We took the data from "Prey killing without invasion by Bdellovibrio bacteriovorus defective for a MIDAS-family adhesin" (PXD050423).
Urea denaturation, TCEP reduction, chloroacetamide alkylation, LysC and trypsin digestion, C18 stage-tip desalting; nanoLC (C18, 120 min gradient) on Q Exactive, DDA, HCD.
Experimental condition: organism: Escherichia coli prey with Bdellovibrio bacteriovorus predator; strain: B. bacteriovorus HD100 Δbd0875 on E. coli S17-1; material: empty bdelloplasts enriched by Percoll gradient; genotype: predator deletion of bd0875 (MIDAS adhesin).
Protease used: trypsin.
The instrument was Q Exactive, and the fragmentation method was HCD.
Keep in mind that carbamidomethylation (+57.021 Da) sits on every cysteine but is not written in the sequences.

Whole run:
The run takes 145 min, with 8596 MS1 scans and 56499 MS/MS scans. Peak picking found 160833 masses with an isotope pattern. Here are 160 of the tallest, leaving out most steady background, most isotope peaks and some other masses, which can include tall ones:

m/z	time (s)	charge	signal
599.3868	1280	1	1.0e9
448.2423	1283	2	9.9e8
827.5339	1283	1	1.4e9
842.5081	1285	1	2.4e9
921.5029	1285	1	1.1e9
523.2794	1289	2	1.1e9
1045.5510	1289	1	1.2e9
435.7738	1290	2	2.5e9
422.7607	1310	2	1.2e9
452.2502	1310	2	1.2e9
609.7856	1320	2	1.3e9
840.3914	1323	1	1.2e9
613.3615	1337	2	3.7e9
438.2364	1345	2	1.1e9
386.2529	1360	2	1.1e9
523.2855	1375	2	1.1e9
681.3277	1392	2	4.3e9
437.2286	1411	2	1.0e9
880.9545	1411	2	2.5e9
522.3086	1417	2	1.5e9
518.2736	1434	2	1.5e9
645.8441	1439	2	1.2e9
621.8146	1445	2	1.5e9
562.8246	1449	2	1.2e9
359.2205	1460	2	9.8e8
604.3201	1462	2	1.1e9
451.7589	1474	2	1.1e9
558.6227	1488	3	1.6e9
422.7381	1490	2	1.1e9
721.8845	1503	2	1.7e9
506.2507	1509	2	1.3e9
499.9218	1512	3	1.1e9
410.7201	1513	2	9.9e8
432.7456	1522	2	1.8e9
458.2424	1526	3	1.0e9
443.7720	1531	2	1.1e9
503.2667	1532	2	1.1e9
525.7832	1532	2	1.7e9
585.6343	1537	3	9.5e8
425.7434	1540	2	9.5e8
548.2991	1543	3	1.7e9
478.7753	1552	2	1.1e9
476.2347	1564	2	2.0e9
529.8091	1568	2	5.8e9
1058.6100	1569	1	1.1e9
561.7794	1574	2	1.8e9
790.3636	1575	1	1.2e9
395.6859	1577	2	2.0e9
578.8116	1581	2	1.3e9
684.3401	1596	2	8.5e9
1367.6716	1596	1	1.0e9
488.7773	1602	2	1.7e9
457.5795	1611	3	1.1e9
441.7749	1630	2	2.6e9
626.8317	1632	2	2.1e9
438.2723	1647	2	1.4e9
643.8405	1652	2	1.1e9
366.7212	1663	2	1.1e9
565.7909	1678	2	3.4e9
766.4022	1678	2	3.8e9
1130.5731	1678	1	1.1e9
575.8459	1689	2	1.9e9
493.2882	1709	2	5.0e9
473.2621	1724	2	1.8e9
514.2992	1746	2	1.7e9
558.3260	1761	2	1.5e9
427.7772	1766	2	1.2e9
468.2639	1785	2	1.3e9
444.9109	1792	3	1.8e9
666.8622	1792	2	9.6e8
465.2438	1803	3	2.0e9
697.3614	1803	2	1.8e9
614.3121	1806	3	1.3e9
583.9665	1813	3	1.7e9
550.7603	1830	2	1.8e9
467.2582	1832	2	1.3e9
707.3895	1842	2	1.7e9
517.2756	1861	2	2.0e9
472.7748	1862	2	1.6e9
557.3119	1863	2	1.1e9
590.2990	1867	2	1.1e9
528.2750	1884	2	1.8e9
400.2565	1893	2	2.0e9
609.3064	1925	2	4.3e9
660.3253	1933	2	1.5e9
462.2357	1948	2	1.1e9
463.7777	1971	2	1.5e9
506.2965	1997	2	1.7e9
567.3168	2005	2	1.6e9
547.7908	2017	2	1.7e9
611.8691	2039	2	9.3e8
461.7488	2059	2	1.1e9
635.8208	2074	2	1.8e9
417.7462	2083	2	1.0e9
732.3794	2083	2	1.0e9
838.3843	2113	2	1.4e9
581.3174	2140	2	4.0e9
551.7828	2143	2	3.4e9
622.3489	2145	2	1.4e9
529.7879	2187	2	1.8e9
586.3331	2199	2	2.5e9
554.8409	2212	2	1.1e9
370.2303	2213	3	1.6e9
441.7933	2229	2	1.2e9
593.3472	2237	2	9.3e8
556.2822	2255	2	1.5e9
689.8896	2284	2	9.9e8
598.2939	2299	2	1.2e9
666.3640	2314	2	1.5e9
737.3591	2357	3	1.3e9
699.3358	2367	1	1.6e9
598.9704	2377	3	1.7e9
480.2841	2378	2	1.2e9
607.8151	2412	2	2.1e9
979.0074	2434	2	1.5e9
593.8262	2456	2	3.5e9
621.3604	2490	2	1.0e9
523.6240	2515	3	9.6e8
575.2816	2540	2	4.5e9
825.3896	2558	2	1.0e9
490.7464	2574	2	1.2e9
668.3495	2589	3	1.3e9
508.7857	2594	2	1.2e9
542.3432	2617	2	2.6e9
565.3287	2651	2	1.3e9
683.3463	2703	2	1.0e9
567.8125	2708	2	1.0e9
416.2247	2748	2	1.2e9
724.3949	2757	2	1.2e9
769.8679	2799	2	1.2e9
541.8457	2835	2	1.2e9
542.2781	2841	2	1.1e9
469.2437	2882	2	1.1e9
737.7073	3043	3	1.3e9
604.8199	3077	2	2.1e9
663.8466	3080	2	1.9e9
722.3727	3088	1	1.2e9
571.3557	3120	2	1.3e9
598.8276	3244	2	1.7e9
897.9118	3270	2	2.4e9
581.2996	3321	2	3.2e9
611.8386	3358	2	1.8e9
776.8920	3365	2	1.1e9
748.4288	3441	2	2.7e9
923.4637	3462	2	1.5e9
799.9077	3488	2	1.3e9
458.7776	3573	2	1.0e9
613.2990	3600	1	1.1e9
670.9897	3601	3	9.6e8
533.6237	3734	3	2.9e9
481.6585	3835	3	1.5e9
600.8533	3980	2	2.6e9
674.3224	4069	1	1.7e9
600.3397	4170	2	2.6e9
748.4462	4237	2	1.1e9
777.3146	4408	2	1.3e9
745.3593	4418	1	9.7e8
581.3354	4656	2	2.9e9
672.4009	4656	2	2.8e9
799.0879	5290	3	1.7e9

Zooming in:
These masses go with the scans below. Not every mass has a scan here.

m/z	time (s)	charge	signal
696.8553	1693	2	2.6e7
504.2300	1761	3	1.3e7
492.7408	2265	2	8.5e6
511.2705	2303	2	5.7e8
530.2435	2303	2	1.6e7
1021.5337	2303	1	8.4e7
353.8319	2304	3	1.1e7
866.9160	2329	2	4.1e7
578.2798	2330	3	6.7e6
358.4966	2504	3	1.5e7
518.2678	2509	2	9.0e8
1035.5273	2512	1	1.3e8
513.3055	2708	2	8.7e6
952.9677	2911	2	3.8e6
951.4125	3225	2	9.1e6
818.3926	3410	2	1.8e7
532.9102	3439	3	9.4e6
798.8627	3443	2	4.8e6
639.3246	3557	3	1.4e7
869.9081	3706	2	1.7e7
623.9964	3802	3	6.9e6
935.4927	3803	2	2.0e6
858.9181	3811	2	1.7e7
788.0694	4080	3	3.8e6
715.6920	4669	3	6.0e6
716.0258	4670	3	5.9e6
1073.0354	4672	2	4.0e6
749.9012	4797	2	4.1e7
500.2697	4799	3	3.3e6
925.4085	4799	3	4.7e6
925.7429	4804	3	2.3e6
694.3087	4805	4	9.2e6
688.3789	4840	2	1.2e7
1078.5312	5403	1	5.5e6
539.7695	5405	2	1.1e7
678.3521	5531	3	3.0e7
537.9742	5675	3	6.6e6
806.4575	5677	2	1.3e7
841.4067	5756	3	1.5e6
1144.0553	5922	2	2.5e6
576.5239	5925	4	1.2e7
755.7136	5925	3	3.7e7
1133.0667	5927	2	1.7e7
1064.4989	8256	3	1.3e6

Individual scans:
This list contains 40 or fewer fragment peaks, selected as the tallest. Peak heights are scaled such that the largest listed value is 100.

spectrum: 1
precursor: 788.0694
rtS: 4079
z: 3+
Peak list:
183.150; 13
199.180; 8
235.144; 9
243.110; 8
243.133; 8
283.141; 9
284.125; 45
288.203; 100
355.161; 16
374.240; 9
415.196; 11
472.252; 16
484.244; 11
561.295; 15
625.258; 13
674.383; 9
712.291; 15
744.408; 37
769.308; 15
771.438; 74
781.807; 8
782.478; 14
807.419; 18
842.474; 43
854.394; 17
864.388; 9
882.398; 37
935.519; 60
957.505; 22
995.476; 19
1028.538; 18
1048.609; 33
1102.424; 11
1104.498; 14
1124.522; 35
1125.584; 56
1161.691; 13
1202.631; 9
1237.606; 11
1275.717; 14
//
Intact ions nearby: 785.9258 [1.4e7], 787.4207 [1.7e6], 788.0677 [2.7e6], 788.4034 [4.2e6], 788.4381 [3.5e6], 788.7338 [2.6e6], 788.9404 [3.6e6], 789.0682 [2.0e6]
Interpretation: GISDDHSGIIELPADAPIGTDIR [99%]
Ion assignments:
- internal-IE, 243.133
- internal-PAD, 284.125
- y2, 288.203
- b4-H2O, 355.161
- internal-PIGTD, 484.244
- y5, 561.295
- b6, 625.258
- y6, 674.383
- b7, 712.291
- b8, 769.308
- y7, 771.438
- y8, 842.474
- b9-H2O, 864.388
- b9, 882.398
- y9, 957.505
- b10, 995.476
- y10, 1028.538
- b11, 1124.522
- y11, 1125.584
- b12, 1237.606

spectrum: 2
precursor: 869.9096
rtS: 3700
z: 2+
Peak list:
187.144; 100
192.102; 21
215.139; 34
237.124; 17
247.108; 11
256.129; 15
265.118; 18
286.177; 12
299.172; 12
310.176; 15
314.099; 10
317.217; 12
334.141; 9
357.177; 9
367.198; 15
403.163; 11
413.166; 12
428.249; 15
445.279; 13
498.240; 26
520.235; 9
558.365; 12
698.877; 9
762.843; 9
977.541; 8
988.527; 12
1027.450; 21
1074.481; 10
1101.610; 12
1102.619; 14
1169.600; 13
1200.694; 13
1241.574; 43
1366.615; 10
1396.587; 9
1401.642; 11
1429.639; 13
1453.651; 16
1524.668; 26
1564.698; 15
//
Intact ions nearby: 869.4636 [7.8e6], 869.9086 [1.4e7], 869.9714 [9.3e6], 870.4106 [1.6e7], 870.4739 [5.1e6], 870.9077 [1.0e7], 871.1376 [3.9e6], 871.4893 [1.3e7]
Interpretation: TIASFQQQLSDMGYK + a sodium ion in place of a proton (+21.982 Da) (site open) [40%]; alternatively something else [60%]
Ion assignments:
- a2, 187.144
- b2, 215.139
- b3, 286.177
- y2, 310.176
- y3, 367.198
- y4, 498.240
- y13++, 762.843
- b11, 1241.574
- y11, 1366.615
- a13, 1401.642
- b13, 1429.639
- y12, 1453.651
- y13, 1524.668

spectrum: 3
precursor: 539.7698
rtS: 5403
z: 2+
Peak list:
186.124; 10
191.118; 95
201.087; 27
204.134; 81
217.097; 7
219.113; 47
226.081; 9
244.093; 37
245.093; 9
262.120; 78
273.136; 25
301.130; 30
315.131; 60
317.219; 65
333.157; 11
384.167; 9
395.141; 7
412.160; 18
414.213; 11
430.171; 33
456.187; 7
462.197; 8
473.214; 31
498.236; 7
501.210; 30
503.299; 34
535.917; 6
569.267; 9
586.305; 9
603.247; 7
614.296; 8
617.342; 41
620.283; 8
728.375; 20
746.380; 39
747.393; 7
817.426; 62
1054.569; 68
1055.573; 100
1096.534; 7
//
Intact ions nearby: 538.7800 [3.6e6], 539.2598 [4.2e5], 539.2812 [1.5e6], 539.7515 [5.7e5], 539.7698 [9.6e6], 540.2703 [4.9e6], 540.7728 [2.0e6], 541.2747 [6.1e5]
Interpretation: (carb)-AFAENWLGK [85%]; alternatively something else [15%]
Ion assignments:
- y2-H2O, 186.124
- y2, 204.134
- b2, 262.120
- internal-AEN, 315.131
- y3, 317.219
- b3, 333.157
- internal-ENW-H2O, 412.160
- internal-NWL, 414.213
- internal-ENW, 430.171
- b4, 462.197
- internal-AENW, 501.210
- y4, 503.299
- y5, 617.342
- y6-H2O, 728.375
- y6, 746.380
- y7, 817.426

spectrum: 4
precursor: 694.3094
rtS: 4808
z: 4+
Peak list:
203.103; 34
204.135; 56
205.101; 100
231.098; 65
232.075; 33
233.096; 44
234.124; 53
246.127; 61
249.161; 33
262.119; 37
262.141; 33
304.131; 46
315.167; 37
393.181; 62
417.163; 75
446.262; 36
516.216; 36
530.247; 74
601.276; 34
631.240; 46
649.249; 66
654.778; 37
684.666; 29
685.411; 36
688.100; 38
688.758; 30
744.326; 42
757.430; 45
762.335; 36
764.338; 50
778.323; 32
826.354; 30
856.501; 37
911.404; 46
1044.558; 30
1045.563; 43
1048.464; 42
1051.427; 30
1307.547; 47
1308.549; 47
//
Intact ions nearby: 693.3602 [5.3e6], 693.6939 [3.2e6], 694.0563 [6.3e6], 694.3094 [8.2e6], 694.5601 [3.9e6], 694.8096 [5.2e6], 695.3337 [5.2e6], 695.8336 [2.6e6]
Interpretation: TMTEADIVNFACLSGDHFYAHMDK selected as M+1 [98%]
Ion assignments:
- internal-TE-CO, 203.103
- a2, 205.101
- internal-TE, 231.098
- internal-AC, 232.075
- b2, 233.096
- internal-NF-CO, 234.124
- internal-NF, 262.119
- y2, 262.141
- y3, 393.181
- internal-TEAD, 417.163
- b5-H2O, 516.216
- y5, 601.276
- b6-H2O, 631.240
- b6, 649.249
- b7-H2O, 744.326
- b7, 762.335
- y6, 764.338
- y14++, 826.354
- y7, 911.404
- y8, 1048.464
- y11, 1307.547
- y11 iso1, 1308.549

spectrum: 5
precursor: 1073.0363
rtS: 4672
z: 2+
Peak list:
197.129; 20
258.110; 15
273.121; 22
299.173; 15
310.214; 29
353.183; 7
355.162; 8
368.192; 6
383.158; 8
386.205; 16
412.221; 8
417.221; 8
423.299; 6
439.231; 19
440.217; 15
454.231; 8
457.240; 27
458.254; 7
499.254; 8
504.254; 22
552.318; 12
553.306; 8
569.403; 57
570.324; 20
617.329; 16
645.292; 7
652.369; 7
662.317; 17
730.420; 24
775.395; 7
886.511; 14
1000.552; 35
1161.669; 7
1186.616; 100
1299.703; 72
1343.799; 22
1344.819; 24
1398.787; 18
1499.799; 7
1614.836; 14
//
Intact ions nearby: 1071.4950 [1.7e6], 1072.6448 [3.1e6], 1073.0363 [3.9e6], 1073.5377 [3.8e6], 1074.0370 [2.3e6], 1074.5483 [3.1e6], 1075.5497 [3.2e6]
Interpretation: MDNGLDTVIGENGVLLSGGQR [99%]
Ion assignments:
- y4, 417.221
- y5, 504.254
- y6, 617.329
- y7, 730.420
- y9, 886.511
- y10, 1000.552
- y12, 1186.616
- y13, 1299.703
- y14, 1398.787
- y15, 1499.799
- y16, 1614.836

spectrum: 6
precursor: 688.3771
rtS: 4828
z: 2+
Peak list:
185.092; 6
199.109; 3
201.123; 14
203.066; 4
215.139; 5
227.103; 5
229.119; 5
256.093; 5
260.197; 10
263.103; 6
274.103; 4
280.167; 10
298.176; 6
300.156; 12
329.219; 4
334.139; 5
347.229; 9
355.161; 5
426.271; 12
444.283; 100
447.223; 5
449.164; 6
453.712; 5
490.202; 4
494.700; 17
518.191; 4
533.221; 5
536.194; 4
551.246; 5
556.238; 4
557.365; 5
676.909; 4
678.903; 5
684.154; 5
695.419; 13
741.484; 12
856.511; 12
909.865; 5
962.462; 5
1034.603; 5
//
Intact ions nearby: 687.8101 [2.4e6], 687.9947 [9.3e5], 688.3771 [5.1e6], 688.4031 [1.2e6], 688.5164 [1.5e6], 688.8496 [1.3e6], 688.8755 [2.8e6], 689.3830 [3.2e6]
Interpretation: VASDFDALIPSLK [99%]
Ion assignments:
- internal-PS, 185.092
- internal-SL, 201.123
- internal-SD, 203.066
- internal-ASD-H2O, 256.093
- y2, 260.197
- internal-DF, 263.103
- internal-ASD, 274.103
- internal-IPS-H2O, 280.167
- internal-IPS, 298.176
- internal-DAL, 300.156
- y3-H2O, 329.219
- internal-FDA, 334.139
- y3, 347.229
- b4-H2O, 355.161
- y4-H2O, 426.271
- y4, 444.283
- internal-FDAL, 447.223
- internal-DFDA, 449.164
- y5, 557.365
- y7, 741.484
- y8, 856.511

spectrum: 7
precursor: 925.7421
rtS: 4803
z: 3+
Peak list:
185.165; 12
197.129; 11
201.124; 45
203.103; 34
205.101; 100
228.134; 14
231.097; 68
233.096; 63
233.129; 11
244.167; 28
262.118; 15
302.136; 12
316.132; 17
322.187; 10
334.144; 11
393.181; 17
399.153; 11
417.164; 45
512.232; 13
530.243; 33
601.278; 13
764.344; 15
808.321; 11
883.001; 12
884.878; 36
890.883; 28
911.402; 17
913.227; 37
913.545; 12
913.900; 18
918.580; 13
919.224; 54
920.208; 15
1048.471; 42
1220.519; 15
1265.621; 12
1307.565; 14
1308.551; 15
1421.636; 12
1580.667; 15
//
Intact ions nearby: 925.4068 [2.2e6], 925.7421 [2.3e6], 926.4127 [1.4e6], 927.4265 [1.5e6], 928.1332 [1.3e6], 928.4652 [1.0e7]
Interpretation: TMTEADIVNFACLSGDHFYAHMDK selected as M+2 [85%]; alternatively something else [15%]
Ion assignments:
- internal-LS, 201.124
- internal-TE-CO, 203.103
- a2, 205.101
- internal-TE, 231.097
- b2, 233.096
- internal-NF, 262.118
- internal-TEA, 302.136
- b3-H2O, 316.132
- b3, 334.144
- y3, 393.181
- internal-TEAD, 417.164
- y4-H2O, 512.232
- y4, 530.243
- y5, 601.278
- y6, 764.344
- y15-H2O++, 890.883
- y7, 911.402
- y8, 1048.471
- y10, 1220.519
- y13, 1580.667

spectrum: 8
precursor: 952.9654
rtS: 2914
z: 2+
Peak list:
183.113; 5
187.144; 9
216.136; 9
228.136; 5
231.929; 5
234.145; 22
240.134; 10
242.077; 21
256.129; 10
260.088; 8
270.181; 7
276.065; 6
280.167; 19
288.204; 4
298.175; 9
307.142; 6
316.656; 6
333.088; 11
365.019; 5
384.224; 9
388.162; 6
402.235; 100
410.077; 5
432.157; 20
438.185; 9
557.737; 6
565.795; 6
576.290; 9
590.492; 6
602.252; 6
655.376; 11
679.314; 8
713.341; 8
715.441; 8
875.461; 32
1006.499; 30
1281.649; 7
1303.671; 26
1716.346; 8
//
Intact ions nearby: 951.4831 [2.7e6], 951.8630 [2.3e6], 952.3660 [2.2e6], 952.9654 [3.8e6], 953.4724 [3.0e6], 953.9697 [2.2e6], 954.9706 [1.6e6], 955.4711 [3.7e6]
Interpretation: AVVGCDPSIMGYGPVPASK [90%]
Ion assignments:
- y2-H2O, 216.136
- y2, 234.145
- internal-PAS, 256.129
- b3, 270.181
- internal-CD, 276.065
- internal-PSI-H2O, 280.167
- internal-PSI, 298.175
- internal-GCD, 333.088
- y4-H2O, 384.224
- y4, 402.235
- internal-VGCD, 432.157
- y7, 655.376
- y9, 875.461
- y10, 1006.499
- y13, 1303.671

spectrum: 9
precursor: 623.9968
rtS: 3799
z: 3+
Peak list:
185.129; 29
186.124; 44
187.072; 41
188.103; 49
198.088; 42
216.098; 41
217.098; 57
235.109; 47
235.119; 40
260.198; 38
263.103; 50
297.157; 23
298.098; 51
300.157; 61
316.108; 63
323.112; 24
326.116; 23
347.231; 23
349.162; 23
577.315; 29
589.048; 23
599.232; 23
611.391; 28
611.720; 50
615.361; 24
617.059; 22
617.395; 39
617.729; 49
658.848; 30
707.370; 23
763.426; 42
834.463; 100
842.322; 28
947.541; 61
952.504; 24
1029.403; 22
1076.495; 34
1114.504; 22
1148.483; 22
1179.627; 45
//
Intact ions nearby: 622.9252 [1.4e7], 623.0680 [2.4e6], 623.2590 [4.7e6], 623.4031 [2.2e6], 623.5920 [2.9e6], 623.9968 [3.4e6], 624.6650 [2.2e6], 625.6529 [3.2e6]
Interpretation: NTVAAPHNLDDFTTLLK [90%]
Ion assignments:
- a2, 188.103
- b2-H2O, 198.088
- b2, 216.098
- y2, 260.198
- b3-H2O, 297.157
- internal-PHN, 349.162
- y11++, 658.848
- y12++, 707.370
- y8, 952.504
- y10, 1179.627

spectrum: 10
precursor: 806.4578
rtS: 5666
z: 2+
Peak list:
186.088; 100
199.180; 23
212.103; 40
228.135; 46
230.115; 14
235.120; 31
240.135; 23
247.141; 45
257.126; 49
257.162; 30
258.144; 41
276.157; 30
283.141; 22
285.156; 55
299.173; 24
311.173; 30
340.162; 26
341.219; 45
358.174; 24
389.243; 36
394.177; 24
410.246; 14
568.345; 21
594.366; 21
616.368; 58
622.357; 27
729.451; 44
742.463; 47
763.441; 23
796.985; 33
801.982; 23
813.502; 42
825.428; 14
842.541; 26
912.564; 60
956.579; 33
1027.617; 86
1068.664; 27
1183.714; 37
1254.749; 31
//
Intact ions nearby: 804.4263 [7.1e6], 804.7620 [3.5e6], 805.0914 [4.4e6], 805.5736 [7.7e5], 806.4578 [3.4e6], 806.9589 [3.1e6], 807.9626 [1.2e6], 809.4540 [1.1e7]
Interpretation: TAGQAGVANLLNLIEK [99%]
Ion assignments:
- b3-H2O, 212.103
- internal-AGV, 228.135
- b3, 230.115
- internal-AGQ, 257.126
- y2-H2O, 258.144
- y2, 276.157
- internal-VAN, 285.156
- internal-ANL, 299.173
- b4-H2O, 340.162
- internal-NLL, 341.219
- b4, 358.174
- y3, 389.243
- y5, 616.368
- y6, 729.451
- y7, 842.541
- y8, 956.579
- y9, 1027.617
- y11, 1183.714
- y12, 1254.749

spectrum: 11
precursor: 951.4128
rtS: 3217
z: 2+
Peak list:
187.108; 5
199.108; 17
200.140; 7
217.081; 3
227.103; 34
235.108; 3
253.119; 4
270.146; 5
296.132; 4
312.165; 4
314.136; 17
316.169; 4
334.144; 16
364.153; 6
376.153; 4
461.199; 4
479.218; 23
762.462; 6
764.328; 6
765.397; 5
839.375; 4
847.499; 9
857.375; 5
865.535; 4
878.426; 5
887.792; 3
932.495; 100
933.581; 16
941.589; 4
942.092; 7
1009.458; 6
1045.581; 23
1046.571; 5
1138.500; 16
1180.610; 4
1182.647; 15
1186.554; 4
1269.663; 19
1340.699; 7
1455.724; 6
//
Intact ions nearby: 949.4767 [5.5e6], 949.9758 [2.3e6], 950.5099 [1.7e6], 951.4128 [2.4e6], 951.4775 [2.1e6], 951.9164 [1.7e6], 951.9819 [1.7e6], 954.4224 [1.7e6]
Interpretation: NIVDGNHQMEPGMPESF [90%]
Ion assignments:
- a2, 200.140
- y2-H2O, 235.108
- y2, 253.119
- y3-H2O, 364.153
- y4, 479.218
- y7, 764.328
- b8, 878.426
- b9, 1009.458
- b10, 1138.500

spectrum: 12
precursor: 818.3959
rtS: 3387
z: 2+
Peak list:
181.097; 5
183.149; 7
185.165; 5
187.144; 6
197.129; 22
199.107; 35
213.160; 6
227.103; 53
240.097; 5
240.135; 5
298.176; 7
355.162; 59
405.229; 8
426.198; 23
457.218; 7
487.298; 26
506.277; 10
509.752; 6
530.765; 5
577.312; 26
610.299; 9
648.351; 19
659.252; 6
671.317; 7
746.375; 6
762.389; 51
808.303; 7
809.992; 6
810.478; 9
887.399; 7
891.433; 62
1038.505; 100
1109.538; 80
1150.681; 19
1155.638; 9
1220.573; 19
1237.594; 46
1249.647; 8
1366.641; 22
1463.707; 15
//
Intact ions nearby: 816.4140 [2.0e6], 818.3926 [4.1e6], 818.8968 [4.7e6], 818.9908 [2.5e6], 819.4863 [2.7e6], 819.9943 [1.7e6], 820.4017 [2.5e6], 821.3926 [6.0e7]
Interpretation: ATPEQAFENAATVMR [99%]
Ion assignments:
- internal-TP-H2O, 181.097
- internal-TP, 199.107
- internal-PE, 227.103
- internal-PEQ, 355.162
- y3, 405.229
- internal-PEQA, 426.198
- y4, 506.277
- y5, 577.312
- y11-H2O++, 610.299
- y6, 648.351
- y7, 762.389
- y8, 891.433
- y9, 1038.505
- y10, 1109.538
- y11-NH3, 1220.573
- y11, 1237.594
- y12, 1366.641
- y13, 1463.707

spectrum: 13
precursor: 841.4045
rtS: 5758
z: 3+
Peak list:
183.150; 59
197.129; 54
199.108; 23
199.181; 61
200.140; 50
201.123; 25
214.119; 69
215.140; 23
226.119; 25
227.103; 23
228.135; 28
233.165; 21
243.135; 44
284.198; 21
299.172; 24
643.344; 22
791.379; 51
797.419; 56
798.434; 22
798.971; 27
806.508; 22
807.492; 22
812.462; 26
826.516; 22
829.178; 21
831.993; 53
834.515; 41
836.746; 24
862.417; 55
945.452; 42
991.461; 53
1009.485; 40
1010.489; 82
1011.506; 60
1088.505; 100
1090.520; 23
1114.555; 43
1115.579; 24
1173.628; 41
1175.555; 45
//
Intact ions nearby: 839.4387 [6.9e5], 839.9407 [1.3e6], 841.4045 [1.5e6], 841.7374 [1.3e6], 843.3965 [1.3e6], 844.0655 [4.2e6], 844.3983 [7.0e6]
Interpretation: no confident match

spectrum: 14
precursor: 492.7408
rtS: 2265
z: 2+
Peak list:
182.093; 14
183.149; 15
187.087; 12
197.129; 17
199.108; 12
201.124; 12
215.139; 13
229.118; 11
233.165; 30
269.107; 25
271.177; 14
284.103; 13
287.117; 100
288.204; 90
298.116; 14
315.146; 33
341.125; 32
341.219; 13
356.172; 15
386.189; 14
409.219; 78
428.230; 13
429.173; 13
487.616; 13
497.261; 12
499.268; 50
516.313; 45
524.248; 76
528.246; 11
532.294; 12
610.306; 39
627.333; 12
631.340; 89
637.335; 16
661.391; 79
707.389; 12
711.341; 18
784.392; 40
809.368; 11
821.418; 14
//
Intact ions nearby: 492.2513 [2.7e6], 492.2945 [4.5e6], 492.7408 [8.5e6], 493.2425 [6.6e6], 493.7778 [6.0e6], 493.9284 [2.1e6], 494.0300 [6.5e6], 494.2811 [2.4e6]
Interpretation: GNWQLVMH [98%]
Ion assignments:
- y2-H2O, 269.107
- y2, 287.117
- b3-NH3, 341.125
- internal-QLV, 341.219
- y3, 386.189
- internal-WQL, 428.230
- y4, 499.268
- y5-NH3, 610.306
- y5, 627.333

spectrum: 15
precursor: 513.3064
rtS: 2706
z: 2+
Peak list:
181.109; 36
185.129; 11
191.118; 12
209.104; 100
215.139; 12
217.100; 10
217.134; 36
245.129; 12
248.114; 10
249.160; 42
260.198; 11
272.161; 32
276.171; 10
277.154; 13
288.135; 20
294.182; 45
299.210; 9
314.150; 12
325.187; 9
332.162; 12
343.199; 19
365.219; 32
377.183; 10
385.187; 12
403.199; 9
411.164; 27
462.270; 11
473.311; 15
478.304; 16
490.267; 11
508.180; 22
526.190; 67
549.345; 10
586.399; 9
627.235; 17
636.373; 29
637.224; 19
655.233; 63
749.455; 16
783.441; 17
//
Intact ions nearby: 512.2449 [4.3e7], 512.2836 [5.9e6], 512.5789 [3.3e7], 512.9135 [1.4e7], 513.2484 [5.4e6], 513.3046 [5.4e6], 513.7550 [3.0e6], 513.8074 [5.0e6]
Interpretation: LYYIGGVIK [80%]; alternatively something else [20%]
Ion assignments:
- a2, 249.160
- y2, 260.198
- b2, 277.154
- y5, 473.311
- y6, 586.399
- y7, 749.455

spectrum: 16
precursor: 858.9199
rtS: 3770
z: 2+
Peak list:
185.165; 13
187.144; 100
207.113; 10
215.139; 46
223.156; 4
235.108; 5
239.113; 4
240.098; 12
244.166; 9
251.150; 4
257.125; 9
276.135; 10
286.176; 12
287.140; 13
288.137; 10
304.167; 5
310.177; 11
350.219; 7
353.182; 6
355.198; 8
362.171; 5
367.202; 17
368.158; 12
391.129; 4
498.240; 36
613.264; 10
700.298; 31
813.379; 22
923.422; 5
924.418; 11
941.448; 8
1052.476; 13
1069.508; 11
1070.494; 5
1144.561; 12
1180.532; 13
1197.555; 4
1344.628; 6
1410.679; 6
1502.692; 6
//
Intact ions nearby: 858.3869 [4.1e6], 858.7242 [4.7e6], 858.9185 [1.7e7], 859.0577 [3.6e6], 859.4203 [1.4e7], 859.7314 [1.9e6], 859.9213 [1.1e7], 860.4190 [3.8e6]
Interpretation: TIASFQQQLSDMGYK [99%]
Ion assignments:
- a2, 187.144
- internal-SF-CO, 207.113
- b2, 215.139
- internal-SF, 235.108
- internal-QQ, 257.125
- internal-FQ, 276.135
- b3, 286.176
- y2, 310.177
- b4-H2O, 355.198
- y3, 367.202
- internal-SDMG, 391.129
- y4, 498.240
- y5, 613.264
- y6, 700.298
- y7, 813.379
- y8-H2O, 923.422
- y8-NH3, 924.418
- y8, 941.448
- y9-NH3, 1052.476
- y9, 1069.508
- y10-NH3, 1180.532
- y10, 1197.555
- y11, 1344.628
- y13, 1502.692

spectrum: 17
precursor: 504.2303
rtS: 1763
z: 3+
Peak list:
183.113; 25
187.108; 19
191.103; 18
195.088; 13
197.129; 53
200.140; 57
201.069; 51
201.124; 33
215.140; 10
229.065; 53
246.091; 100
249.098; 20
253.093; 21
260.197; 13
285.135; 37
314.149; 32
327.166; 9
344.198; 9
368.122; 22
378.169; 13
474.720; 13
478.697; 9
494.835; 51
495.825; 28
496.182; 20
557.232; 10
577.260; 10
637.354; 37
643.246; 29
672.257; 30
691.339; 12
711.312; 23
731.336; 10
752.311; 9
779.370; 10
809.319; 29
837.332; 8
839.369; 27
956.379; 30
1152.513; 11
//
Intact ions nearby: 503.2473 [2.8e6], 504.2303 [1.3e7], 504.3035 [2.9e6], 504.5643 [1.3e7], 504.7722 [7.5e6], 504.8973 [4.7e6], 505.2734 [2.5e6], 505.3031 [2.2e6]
Interpretation: MNIPVFHDDQHGT [99%]
Ion assignments:
- b2-NH3, 229.065
- b2, 246.091
- y3, 314.149
- internal-PVF, 344.198
- internal-HDD, 368.122
- y8++, 478.697
- internal-HDDQ, 496.182
- y5, 557.232
- y6, 672.257
- internal-PVFHDD, 711.312
- y7, 809.319
- y8, 956.379
- y10, 1152.513

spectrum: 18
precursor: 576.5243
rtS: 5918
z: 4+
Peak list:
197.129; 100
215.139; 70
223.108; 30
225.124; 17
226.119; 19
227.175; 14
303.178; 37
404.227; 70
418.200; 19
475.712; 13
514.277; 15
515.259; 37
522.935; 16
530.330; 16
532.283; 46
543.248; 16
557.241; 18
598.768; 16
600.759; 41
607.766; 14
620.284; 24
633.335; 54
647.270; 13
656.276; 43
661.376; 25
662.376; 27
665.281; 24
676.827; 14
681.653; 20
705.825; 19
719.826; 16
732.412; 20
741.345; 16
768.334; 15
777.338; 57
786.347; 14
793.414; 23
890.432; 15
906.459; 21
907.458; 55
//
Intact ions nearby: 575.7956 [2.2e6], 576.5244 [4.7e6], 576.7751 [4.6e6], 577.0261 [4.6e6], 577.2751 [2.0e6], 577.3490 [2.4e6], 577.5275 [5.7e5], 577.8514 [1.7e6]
Interpretation: EIESYDAVLVLGEDVTQTGAR with a calcium ion in place of two protons (+37.947 Da) (unlocalised) [40%]; alternatively something else [60%]
Ion assignments:
- a2, 215.139
- b2-H2O, 225.124
- y3, 303.178
- y4, 404.227
- y5-H2O, 514.277
- y5-NH3, 515.259
- y5, 532.283
- y6, 633.335
- y7, 732.412

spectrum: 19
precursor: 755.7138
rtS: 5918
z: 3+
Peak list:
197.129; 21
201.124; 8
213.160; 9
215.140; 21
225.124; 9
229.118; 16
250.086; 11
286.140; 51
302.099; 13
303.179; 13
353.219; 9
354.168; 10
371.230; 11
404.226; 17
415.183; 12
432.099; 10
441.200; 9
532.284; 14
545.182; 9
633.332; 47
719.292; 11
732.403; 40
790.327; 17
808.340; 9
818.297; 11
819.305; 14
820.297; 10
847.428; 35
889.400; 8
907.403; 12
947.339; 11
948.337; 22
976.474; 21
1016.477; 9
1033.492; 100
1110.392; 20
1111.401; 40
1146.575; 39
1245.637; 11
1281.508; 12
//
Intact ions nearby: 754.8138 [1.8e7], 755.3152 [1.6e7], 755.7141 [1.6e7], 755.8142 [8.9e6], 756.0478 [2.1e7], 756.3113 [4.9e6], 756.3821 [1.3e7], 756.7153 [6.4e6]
Interpretation: EIESYDAVLVLGEDVTQTGAR [99%]
Ion assignments:
- internal-VT, 201.124
- internal-VL, 213.160
- a2, 215.140
- b2-H2O, 225.124
- internal-DAV, 286.140
- internal-GED, 302.099
- y3, 303.179
- b3-H2O, 354.168
- y4, 404.226
- internal-LGED, 415.183
- b4-H2O, 441.200
- y5, 532.284
- y6, 633.332
- b6-H2O, 719.292
- y7, 732.403
- b7-H2O, 790.327
- b7, 808.340
- y8, 847.428
- b8-H2O, 889.400
- b8, 907.403
- y9, 976.474
- y10, 1033.492
- y11, 1146.575
- y12, 1245.637

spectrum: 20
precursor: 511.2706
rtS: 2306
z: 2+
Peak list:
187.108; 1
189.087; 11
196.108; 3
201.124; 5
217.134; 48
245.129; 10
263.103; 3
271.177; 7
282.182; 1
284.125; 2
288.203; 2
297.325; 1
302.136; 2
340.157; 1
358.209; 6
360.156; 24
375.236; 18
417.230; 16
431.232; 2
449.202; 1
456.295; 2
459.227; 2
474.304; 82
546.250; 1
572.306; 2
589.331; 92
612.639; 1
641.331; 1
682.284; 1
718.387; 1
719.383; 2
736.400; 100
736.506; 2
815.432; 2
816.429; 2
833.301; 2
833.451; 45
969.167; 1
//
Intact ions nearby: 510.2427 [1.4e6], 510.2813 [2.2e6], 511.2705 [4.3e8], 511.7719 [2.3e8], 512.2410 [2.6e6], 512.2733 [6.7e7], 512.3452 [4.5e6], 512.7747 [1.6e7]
Interpretation: TSPFDVSIR [99%]
Ion assignments:
- internal-VS, 187.108
- b2, 189.087
- internal-SI, 201.124
- internal-PF-CO, 217.134
- internal-PF, 245.129
- internal-FD, 263.103
- y2-NH3, 271.177
- internal-DVS-H2O, 284.125
- y2, 288.203
- internal-DVS, 302.136
- y3-NH3, 358.209
- internal-PFD, 360.156
- y3, 375.236
- y7++, 417.230
- internal-FDVS, 449.202
- y4-H2O, 456.295
- internal-PFDV, 459.227
- y4, 474.304
- y5-NH3, 572.306
- y5, 589.331
- y6-H2O, 718.387
- y6, 736.400
- y7-NH3, 816.429
- y7, 833.451

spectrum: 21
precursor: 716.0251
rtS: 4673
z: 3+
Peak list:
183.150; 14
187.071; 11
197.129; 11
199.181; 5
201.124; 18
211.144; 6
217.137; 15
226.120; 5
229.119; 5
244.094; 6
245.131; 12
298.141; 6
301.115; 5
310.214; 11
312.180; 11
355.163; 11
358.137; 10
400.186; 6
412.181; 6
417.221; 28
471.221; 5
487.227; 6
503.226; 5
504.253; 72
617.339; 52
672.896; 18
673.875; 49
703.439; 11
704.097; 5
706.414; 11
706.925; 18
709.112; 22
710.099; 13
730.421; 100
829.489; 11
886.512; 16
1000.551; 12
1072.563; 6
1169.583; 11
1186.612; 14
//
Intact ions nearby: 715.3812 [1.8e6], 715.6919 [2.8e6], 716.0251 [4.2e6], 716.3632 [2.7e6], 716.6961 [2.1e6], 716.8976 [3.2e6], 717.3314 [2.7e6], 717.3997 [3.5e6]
Interpretation: MDNGLDTVIGENGVLLSGGQR selected as M+1 [70%]; alternatively MDN(deam)GLDTVIGENGVLLSGGQR [15%]
Ion assignments, assuming the first:
- internal-GE, 187.071
- internal-TV, 201.124
- internal-LD, 229.119
- internal-EN, 244.094
- internal-GEN, 301.115
- internal-GENG, 358.137
- internal-DNGL, 400.186
- y4, 417.221
- y5-NH3, 487.227
- y5, 504.253
- y6, 617.339
- y7, 730.421
- y8, 829.489
- y9, 886.512
- y10, 1000.551
- y12-NH3, 1169.583
- y12, 1186.612

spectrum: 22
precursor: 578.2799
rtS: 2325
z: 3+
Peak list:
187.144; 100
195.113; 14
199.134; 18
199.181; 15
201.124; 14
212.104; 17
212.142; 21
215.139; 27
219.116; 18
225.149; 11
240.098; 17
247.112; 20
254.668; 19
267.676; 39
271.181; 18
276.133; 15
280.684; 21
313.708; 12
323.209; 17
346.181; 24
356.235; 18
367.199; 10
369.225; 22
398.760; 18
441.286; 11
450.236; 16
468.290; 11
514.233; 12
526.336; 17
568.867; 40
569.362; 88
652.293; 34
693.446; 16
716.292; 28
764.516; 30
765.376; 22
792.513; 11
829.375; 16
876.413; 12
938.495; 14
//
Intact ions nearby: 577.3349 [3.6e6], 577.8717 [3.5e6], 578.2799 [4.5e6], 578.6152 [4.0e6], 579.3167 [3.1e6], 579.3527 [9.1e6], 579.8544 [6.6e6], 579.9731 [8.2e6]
Against scan 16, the neutral mass is about 15.99 Da heavier. The peaks in common include scan 16's b2 and y3. Shifted by that mass: scan 16's y4 to 514.233, y6 to 716.292, y7 to 829.375.
Interpretation: TIASFQQQLSDM(ox)GYK [90%]
Ion assignments:
- a2, 187.144
- b2, 215.139
- y3, 367.199
- y4-CH4SO, 450.236
- y4, 514.233
- y6-CH4SO, 652.293
- y6, 716.292
- y7-CH4SO, 765.376
- y7, 829.375

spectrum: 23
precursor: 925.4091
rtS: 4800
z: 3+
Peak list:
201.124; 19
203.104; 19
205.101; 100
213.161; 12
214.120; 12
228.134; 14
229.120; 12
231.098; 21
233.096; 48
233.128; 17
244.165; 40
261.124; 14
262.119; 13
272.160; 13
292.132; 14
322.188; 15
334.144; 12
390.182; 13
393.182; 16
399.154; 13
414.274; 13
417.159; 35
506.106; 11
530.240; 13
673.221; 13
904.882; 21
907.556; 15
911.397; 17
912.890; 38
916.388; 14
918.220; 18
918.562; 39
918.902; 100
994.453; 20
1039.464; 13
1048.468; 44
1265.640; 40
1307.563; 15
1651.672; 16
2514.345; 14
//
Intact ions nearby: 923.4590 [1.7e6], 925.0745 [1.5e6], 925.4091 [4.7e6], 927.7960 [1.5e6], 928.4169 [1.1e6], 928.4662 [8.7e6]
Interpretation: TMTEADIVNFACLSGDHFYAHMDK selected as M+1 [90%]
Ion assignments:
- a2, 205.101
- b2, 233.096
- y5-H2O++, 292.132
- b3, 334.144
- y3, 393.182
- internal-TEAD, 417.159
- y4, 530.240
- y7, 911.397
- y8, 1048.468
- y11, 1307.563

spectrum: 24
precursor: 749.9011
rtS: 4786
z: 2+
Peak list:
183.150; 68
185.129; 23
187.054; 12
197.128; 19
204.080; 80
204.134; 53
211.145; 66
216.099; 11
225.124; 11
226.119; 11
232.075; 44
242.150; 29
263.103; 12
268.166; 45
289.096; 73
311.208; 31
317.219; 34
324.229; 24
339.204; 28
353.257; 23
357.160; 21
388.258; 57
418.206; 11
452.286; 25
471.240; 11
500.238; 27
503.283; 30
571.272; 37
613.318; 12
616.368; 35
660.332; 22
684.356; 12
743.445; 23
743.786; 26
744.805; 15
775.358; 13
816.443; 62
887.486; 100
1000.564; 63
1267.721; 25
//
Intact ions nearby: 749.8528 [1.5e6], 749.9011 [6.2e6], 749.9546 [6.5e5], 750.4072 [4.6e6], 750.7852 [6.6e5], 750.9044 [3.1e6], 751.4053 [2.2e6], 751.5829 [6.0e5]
Interpretation: CAGPLLAAELDALGK [99%]
Ion assignments:
- internal-PL-CO, 183.150
- internal-LA, 185.129
- a2, 204.080
- y2, 204.134
- internal-PL, 211.145
- internal-AGP, 226.119
- b2, 232.075
- internal-ALG, 242.150
- internal-GPL, 268.166
- b3, 289.096
- y3, 317.219
- internal-PLL, 324.229
- internal-AGPL, 339.204
- y4, 388.258
- y5, 503.283
- y6, 616.368
- y8, 816.443
- y9, 887.486
- y10, 1000.564
- y13, 1267.721

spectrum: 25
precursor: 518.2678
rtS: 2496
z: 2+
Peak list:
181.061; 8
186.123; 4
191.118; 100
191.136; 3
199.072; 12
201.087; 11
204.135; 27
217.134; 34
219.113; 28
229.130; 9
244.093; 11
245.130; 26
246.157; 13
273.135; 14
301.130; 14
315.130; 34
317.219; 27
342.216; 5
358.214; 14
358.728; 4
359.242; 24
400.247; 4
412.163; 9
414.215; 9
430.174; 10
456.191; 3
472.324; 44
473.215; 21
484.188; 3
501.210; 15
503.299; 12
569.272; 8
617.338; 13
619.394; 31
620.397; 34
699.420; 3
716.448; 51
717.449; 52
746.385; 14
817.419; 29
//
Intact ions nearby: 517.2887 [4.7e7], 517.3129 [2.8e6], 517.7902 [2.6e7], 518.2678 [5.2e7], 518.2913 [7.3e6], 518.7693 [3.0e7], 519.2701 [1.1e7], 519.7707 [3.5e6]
Against scan 3, the neutral mass is about 43.00 Da lighter. Recurring here: that scan's y2, y3, y4, y5, y6 and y7. Moved by the same mass: that scan's b2 to 219.113.
Interpretation: AFAENWLGK [99%]
Ion assignments:
- y2-H2O, 186.123
- a2, 191.118
- y2, 204.135
- b2, 219.113
- internal-AEN, 315.130
- y3, 317.219
- internal-ENW-H2O, 412.163
- internal-NWL, 414.215
- internal-ENW, 430.174
- internal-AENW, 501.210
- y4, 503.299
- y5, 617.338
- y6, 746.385
- y7, 817.419
Likely also present: ESTPFLLAR [z=2] - y2 246.157, y3 359.242, y4 472.324, y5 619.394, y6 716.448

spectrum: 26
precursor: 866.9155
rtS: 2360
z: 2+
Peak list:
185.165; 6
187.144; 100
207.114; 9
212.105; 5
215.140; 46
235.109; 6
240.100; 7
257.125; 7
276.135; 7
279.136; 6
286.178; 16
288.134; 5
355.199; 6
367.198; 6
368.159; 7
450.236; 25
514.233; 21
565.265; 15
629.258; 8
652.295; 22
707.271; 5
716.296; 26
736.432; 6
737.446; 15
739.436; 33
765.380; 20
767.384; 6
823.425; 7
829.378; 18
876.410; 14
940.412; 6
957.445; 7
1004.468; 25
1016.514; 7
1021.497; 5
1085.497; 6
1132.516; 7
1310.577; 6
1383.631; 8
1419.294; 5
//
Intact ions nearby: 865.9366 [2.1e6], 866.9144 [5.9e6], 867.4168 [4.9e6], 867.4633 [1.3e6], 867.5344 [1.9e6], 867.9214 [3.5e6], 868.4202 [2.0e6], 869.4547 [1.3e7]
The same neutral mass as scan 22, in a different charge state. Shared peaks include scan 22's b2, y3, y4, y6 and y7.
Interpretation: TIASFQQQLSDM(ox)GYK [99%]
Ion assignments:
- a2, 187.144
- internal-SF-CO, 207.114
- b2, 215.140
- internal-SF, 235.109
- internal-QQ, 257.125
- internal-FQ, 276.135
- b3, 286.178
- b4-H2O, 355.199
- y3, 367.198
- y4-CH4SO, 450.236
- y4, 514.233
- y5-CH4SO, 565.265
- y5, 629.258
- y6-CH4SO, 652.295
- y6, 716.296
- y7-CH4SO, 765.380
- y7, 829.378
- y8-NH3, 940.412
- y8, 957.445
- y9-CH4SO, 1021.497
- y9, 1085.497

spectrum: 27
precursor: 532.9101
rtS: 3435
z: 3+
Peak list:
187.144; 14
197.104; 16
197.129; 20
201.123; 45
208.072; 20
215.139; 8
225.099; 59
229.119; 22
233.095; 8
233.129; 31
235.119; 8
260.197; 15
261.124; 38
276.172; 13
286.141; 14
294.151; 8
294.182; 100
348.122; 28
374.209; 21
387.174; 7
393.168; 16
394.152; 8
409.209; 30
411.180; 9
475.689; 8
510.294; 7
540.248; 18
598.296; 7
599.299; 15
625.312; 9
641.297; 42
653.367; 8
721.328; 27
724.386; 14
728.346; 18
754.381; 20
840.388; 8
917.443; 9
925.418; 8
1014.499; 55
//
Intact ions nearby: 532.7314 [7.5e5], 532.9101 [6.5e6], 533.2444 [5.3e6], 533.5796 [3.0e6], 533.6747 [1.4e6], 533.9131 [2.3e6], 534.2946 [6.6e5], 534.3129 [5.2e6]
Interpretation: GDWSHPYLTMDFK [99%]
Ion assignments:
- y2-H2O, 276.172
- y2, 294.182
- internal-TMD, 348.122
- internal-PYL, 374.209
- internal-WSH-H2O, 393.168
- y3, 409.209
- internal-WSH, 411.180
- y4, 540.248
- y5, 641.297
- internal-PYLTMD, 721.328
- y6, 754.381
- y7, 917.443
- y8, 1014.499

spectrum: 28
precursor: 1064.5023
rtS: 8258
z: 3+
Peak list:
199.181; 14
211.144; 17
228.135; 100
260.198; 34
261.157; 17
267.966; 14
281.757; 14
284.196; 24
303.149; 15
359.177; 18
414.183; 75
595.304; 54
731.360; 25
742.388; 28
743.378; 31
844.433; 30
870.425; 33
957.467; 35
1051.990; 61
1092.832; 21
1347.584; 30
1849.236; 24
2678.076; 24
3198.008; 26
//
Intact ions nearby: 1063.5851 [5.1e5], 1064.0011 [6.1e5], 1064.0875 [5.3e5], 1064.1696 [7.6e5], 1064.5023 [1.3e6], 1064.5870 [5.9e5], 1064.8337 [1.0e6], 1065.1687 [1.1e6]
Interpretation: INLPGMQFGLIWDGDSVETCSGAFGDYLK selected as M+1 [90%]
Ion assignments:
- internal-LP, 211.144
- b2, 228.135
- y2, 260.198
- internal-GLI, 284.196
- internal-PGMQ, 414.183
- y5, 595.304
- y6, 742.388
- y8, 870.425
- y9, 957.467
- y12, 1347.584

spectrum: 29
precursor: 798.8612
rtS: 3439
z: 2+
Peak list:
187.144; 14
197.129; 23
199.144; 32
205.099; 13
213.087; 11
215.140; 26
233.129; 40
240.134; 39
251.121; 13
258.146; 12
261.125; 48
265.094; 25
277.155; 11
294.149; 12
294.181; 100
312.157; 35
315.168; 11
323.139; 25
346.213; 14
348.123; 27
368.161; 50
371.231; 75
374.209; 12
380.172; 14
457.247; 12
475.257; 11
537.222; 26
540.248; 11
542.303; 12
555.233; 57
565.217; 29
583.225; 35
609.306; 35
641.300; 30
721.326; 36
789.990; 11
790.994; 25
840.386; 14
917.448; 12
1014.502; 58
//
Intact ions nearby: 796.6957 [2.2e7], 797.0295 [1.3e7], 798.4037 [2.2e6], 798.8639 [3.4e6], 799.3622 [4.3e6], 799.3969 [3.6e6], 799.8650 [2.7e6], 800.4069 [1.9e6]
The same neutral mass as scan 27, in a different charge state and at about the same time. Recurring here: scan 27's y2, y4, y5, y7 and y8.
Interpretation: GDWSHPYLTMDFK [80%]; alternatively something else [20%]
Ion assignments:
- y2-NH3, 277.155
- y2, 294.181
- internal-TMD, 348.123
- internal-PYL, 374.209
- internal-PYLT, 475.257
- y4, 540.248
- a5, 555.233
- b5-H2O, 565.217
- b5, 583.225
- y5, 641.300
- internal-PYLTMD, 721.326
- y7, 917.448
- y8, 1014.502

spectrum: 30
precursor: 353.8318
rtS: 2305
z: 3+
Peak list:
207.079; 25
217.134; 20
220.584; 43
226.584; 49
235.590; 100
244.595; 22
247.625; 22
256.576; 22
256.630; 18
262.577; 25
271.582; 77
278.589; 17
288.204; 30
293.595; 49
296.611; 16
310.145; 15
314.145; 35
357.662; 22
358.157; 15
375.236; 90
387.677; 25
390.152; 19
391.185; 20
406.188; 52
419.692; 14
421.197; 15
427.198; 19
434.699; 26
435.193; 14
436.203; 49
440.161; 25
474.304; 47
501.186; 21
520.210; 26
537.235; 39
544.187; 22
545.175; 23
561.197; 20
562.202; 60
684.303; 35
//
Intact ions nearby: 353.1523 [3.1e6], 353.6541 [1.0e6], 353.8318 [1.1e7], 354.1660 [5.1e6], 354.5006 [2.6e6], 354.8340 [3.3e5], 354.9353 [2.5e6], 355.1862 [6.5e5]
Against scan 20, this peptide measures about 37.95 Da heavier. The peaks in common include that scan's y2, y3 and y4. Shifted by that mass, divided by the ion's charge: that scan's y7++ to 436.203.
Interpretation: TSPFDVSIR plus a calcium ion in place of two protons (+37.947 Da), site not determined [90%]
Ion assignments:
- y2, 288.204
- y5++, 314.145
- y3, 375.236
- y6++, 387.677
- y7-H2O++, 427.198
- y7++, 436.203
- y4, 474.304

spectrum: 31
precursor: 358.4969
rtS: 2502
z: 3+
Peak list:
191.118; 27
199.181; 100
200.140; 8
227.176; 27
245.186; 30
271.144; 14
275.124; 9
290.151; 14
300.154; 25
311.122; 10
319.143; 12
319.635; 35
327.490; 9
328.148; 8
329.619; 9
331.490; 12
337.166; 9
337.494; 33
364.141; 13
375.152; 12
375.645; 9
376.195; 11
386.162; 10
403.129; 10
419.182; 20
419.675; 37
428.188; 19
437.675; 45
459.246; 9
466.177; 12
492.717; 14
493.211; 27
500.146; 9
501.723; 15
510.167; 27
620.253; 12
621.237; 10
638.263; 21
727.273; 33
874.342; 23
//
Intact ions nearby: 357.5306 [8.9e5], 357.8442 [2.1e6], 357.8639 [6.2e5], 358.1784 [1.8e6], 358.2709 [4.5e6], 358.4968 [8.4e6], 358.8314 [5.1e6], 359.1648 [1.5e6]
Interpretation: no reliable match

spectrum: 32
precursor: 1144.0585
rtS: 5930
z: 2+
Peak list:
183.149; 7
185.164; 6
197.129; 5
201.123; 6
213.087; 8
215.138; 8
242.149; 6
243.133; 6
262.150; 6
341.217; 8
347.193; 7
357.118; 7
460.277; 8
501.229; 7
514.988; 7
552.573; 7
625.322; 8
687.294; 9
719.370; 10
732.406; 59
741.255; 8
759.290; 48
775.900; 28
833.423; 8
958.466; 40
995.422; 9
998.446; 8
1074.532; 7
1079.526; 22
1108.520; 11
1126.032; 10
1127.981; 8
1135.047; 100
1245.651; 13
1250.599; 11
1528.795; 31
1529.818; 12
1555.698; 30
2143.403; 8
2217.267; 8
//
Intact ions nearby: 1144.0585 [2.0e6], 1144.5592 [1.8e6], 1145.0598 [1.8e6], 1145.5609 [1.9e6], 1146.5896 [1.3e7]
Interpretation: unassigned

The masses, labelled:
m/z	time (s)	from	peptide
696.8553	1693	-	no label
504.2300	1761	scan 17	MNIPVFHDDQHGT
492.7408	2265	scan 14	GNWQLVMH
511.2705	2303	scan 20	TSPFDVSIR
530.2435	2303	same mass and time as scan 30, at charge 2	TSPFDVSIR + a calcium ion in place of two protons (+37.947 Da) (site open)
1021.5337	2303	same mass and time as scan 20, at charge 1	TSPFDVSIR
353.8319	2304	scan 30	TSPFDVSIR and a calcium ion in place of two protons (+37.947 Da), position not fixed by the fragments
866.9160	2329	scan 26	TIASFQQQLSDM(ox)GYK
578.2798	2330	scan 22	TIASFQQQLSDM(ox)GYK
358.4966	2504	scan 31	no label
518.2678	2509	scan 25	AFAENWLGK
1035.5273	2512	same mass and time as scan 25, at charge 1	AFAENWLGK
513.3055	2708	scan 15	LYYIGGVIK (uncertain)
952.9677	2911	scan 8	AVVGCDPSIMGYGPVPASK
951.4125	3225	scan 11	NIVDGNHQMEPGMPESF
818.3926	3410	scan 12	ATPEQAFENAATVMR
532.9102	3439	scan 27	GDWSHPYLTMDFK
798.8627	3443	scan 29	GDWSHPYLTMDFK (uncertain)
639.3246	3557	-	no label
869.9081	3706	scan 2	TIASFQQQLSDMGYK + a sodium ion in place of a proton (+21.982 Da) (site open) (only a guess)
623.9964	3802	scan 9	NTVAAPHNLDDFTTLLK
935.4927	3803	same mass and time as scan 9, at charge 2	NTVAAPHNLDDFTTLLK
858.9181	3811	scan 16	TIASFQQQLSDMGYK
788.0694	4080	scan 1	GISDDHSGIIELPADAPIGTDIR
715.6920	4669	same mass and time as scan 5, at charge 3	MDNGLDTVIGENGVLLSGGQR
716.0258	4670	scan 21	MDNGLDTVIGENGVLLSGGQR selected as M+1 (uncertain)
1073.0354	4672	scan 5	MDNGLDTVIGENGVLLSGGQR
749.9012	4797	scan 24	CAGPLLAAELDALGK
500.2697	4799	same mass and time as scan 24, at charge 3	CAGPLLAAELDALGK
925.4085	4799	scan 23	TMTEADIVNFACLSGDHFYAHMDK selected as M+1
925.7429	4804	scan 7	TMTEADIVNFACLSGDHFYAHMDK selected as M+2
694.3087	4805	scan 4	TMTEADIVNFACLSGDHFYAHMDK selected as M+1
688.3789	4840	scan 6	VASDFDALIPSLK
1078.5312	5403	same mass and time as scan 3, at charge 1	(carb)-AFAENWLGK
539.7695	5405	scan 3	(carb)-AFAENWLGK
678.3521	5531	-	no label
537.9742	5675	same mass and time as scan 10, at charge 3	TAGQAGVANLLNLIEK
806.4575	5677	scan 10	TAGQAGVANLLNLIEK
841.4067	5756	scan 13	no label
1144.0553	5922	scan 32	no label
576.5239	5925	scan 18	EIESYDAVLVLGEDVTQTGAR plus a calcium ion in place of two protons (+37.947 Da), site not determined (only a guess)
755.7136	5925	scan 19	EIESYDAVLVLGEDVTQTGAR
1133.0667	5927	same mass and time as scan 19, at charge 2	EIESYDAVLVLGEDVTQTGAR
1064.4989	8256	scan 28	INLPGMQFGLIWDGDSVETCSGAFGDYLK selected as M+1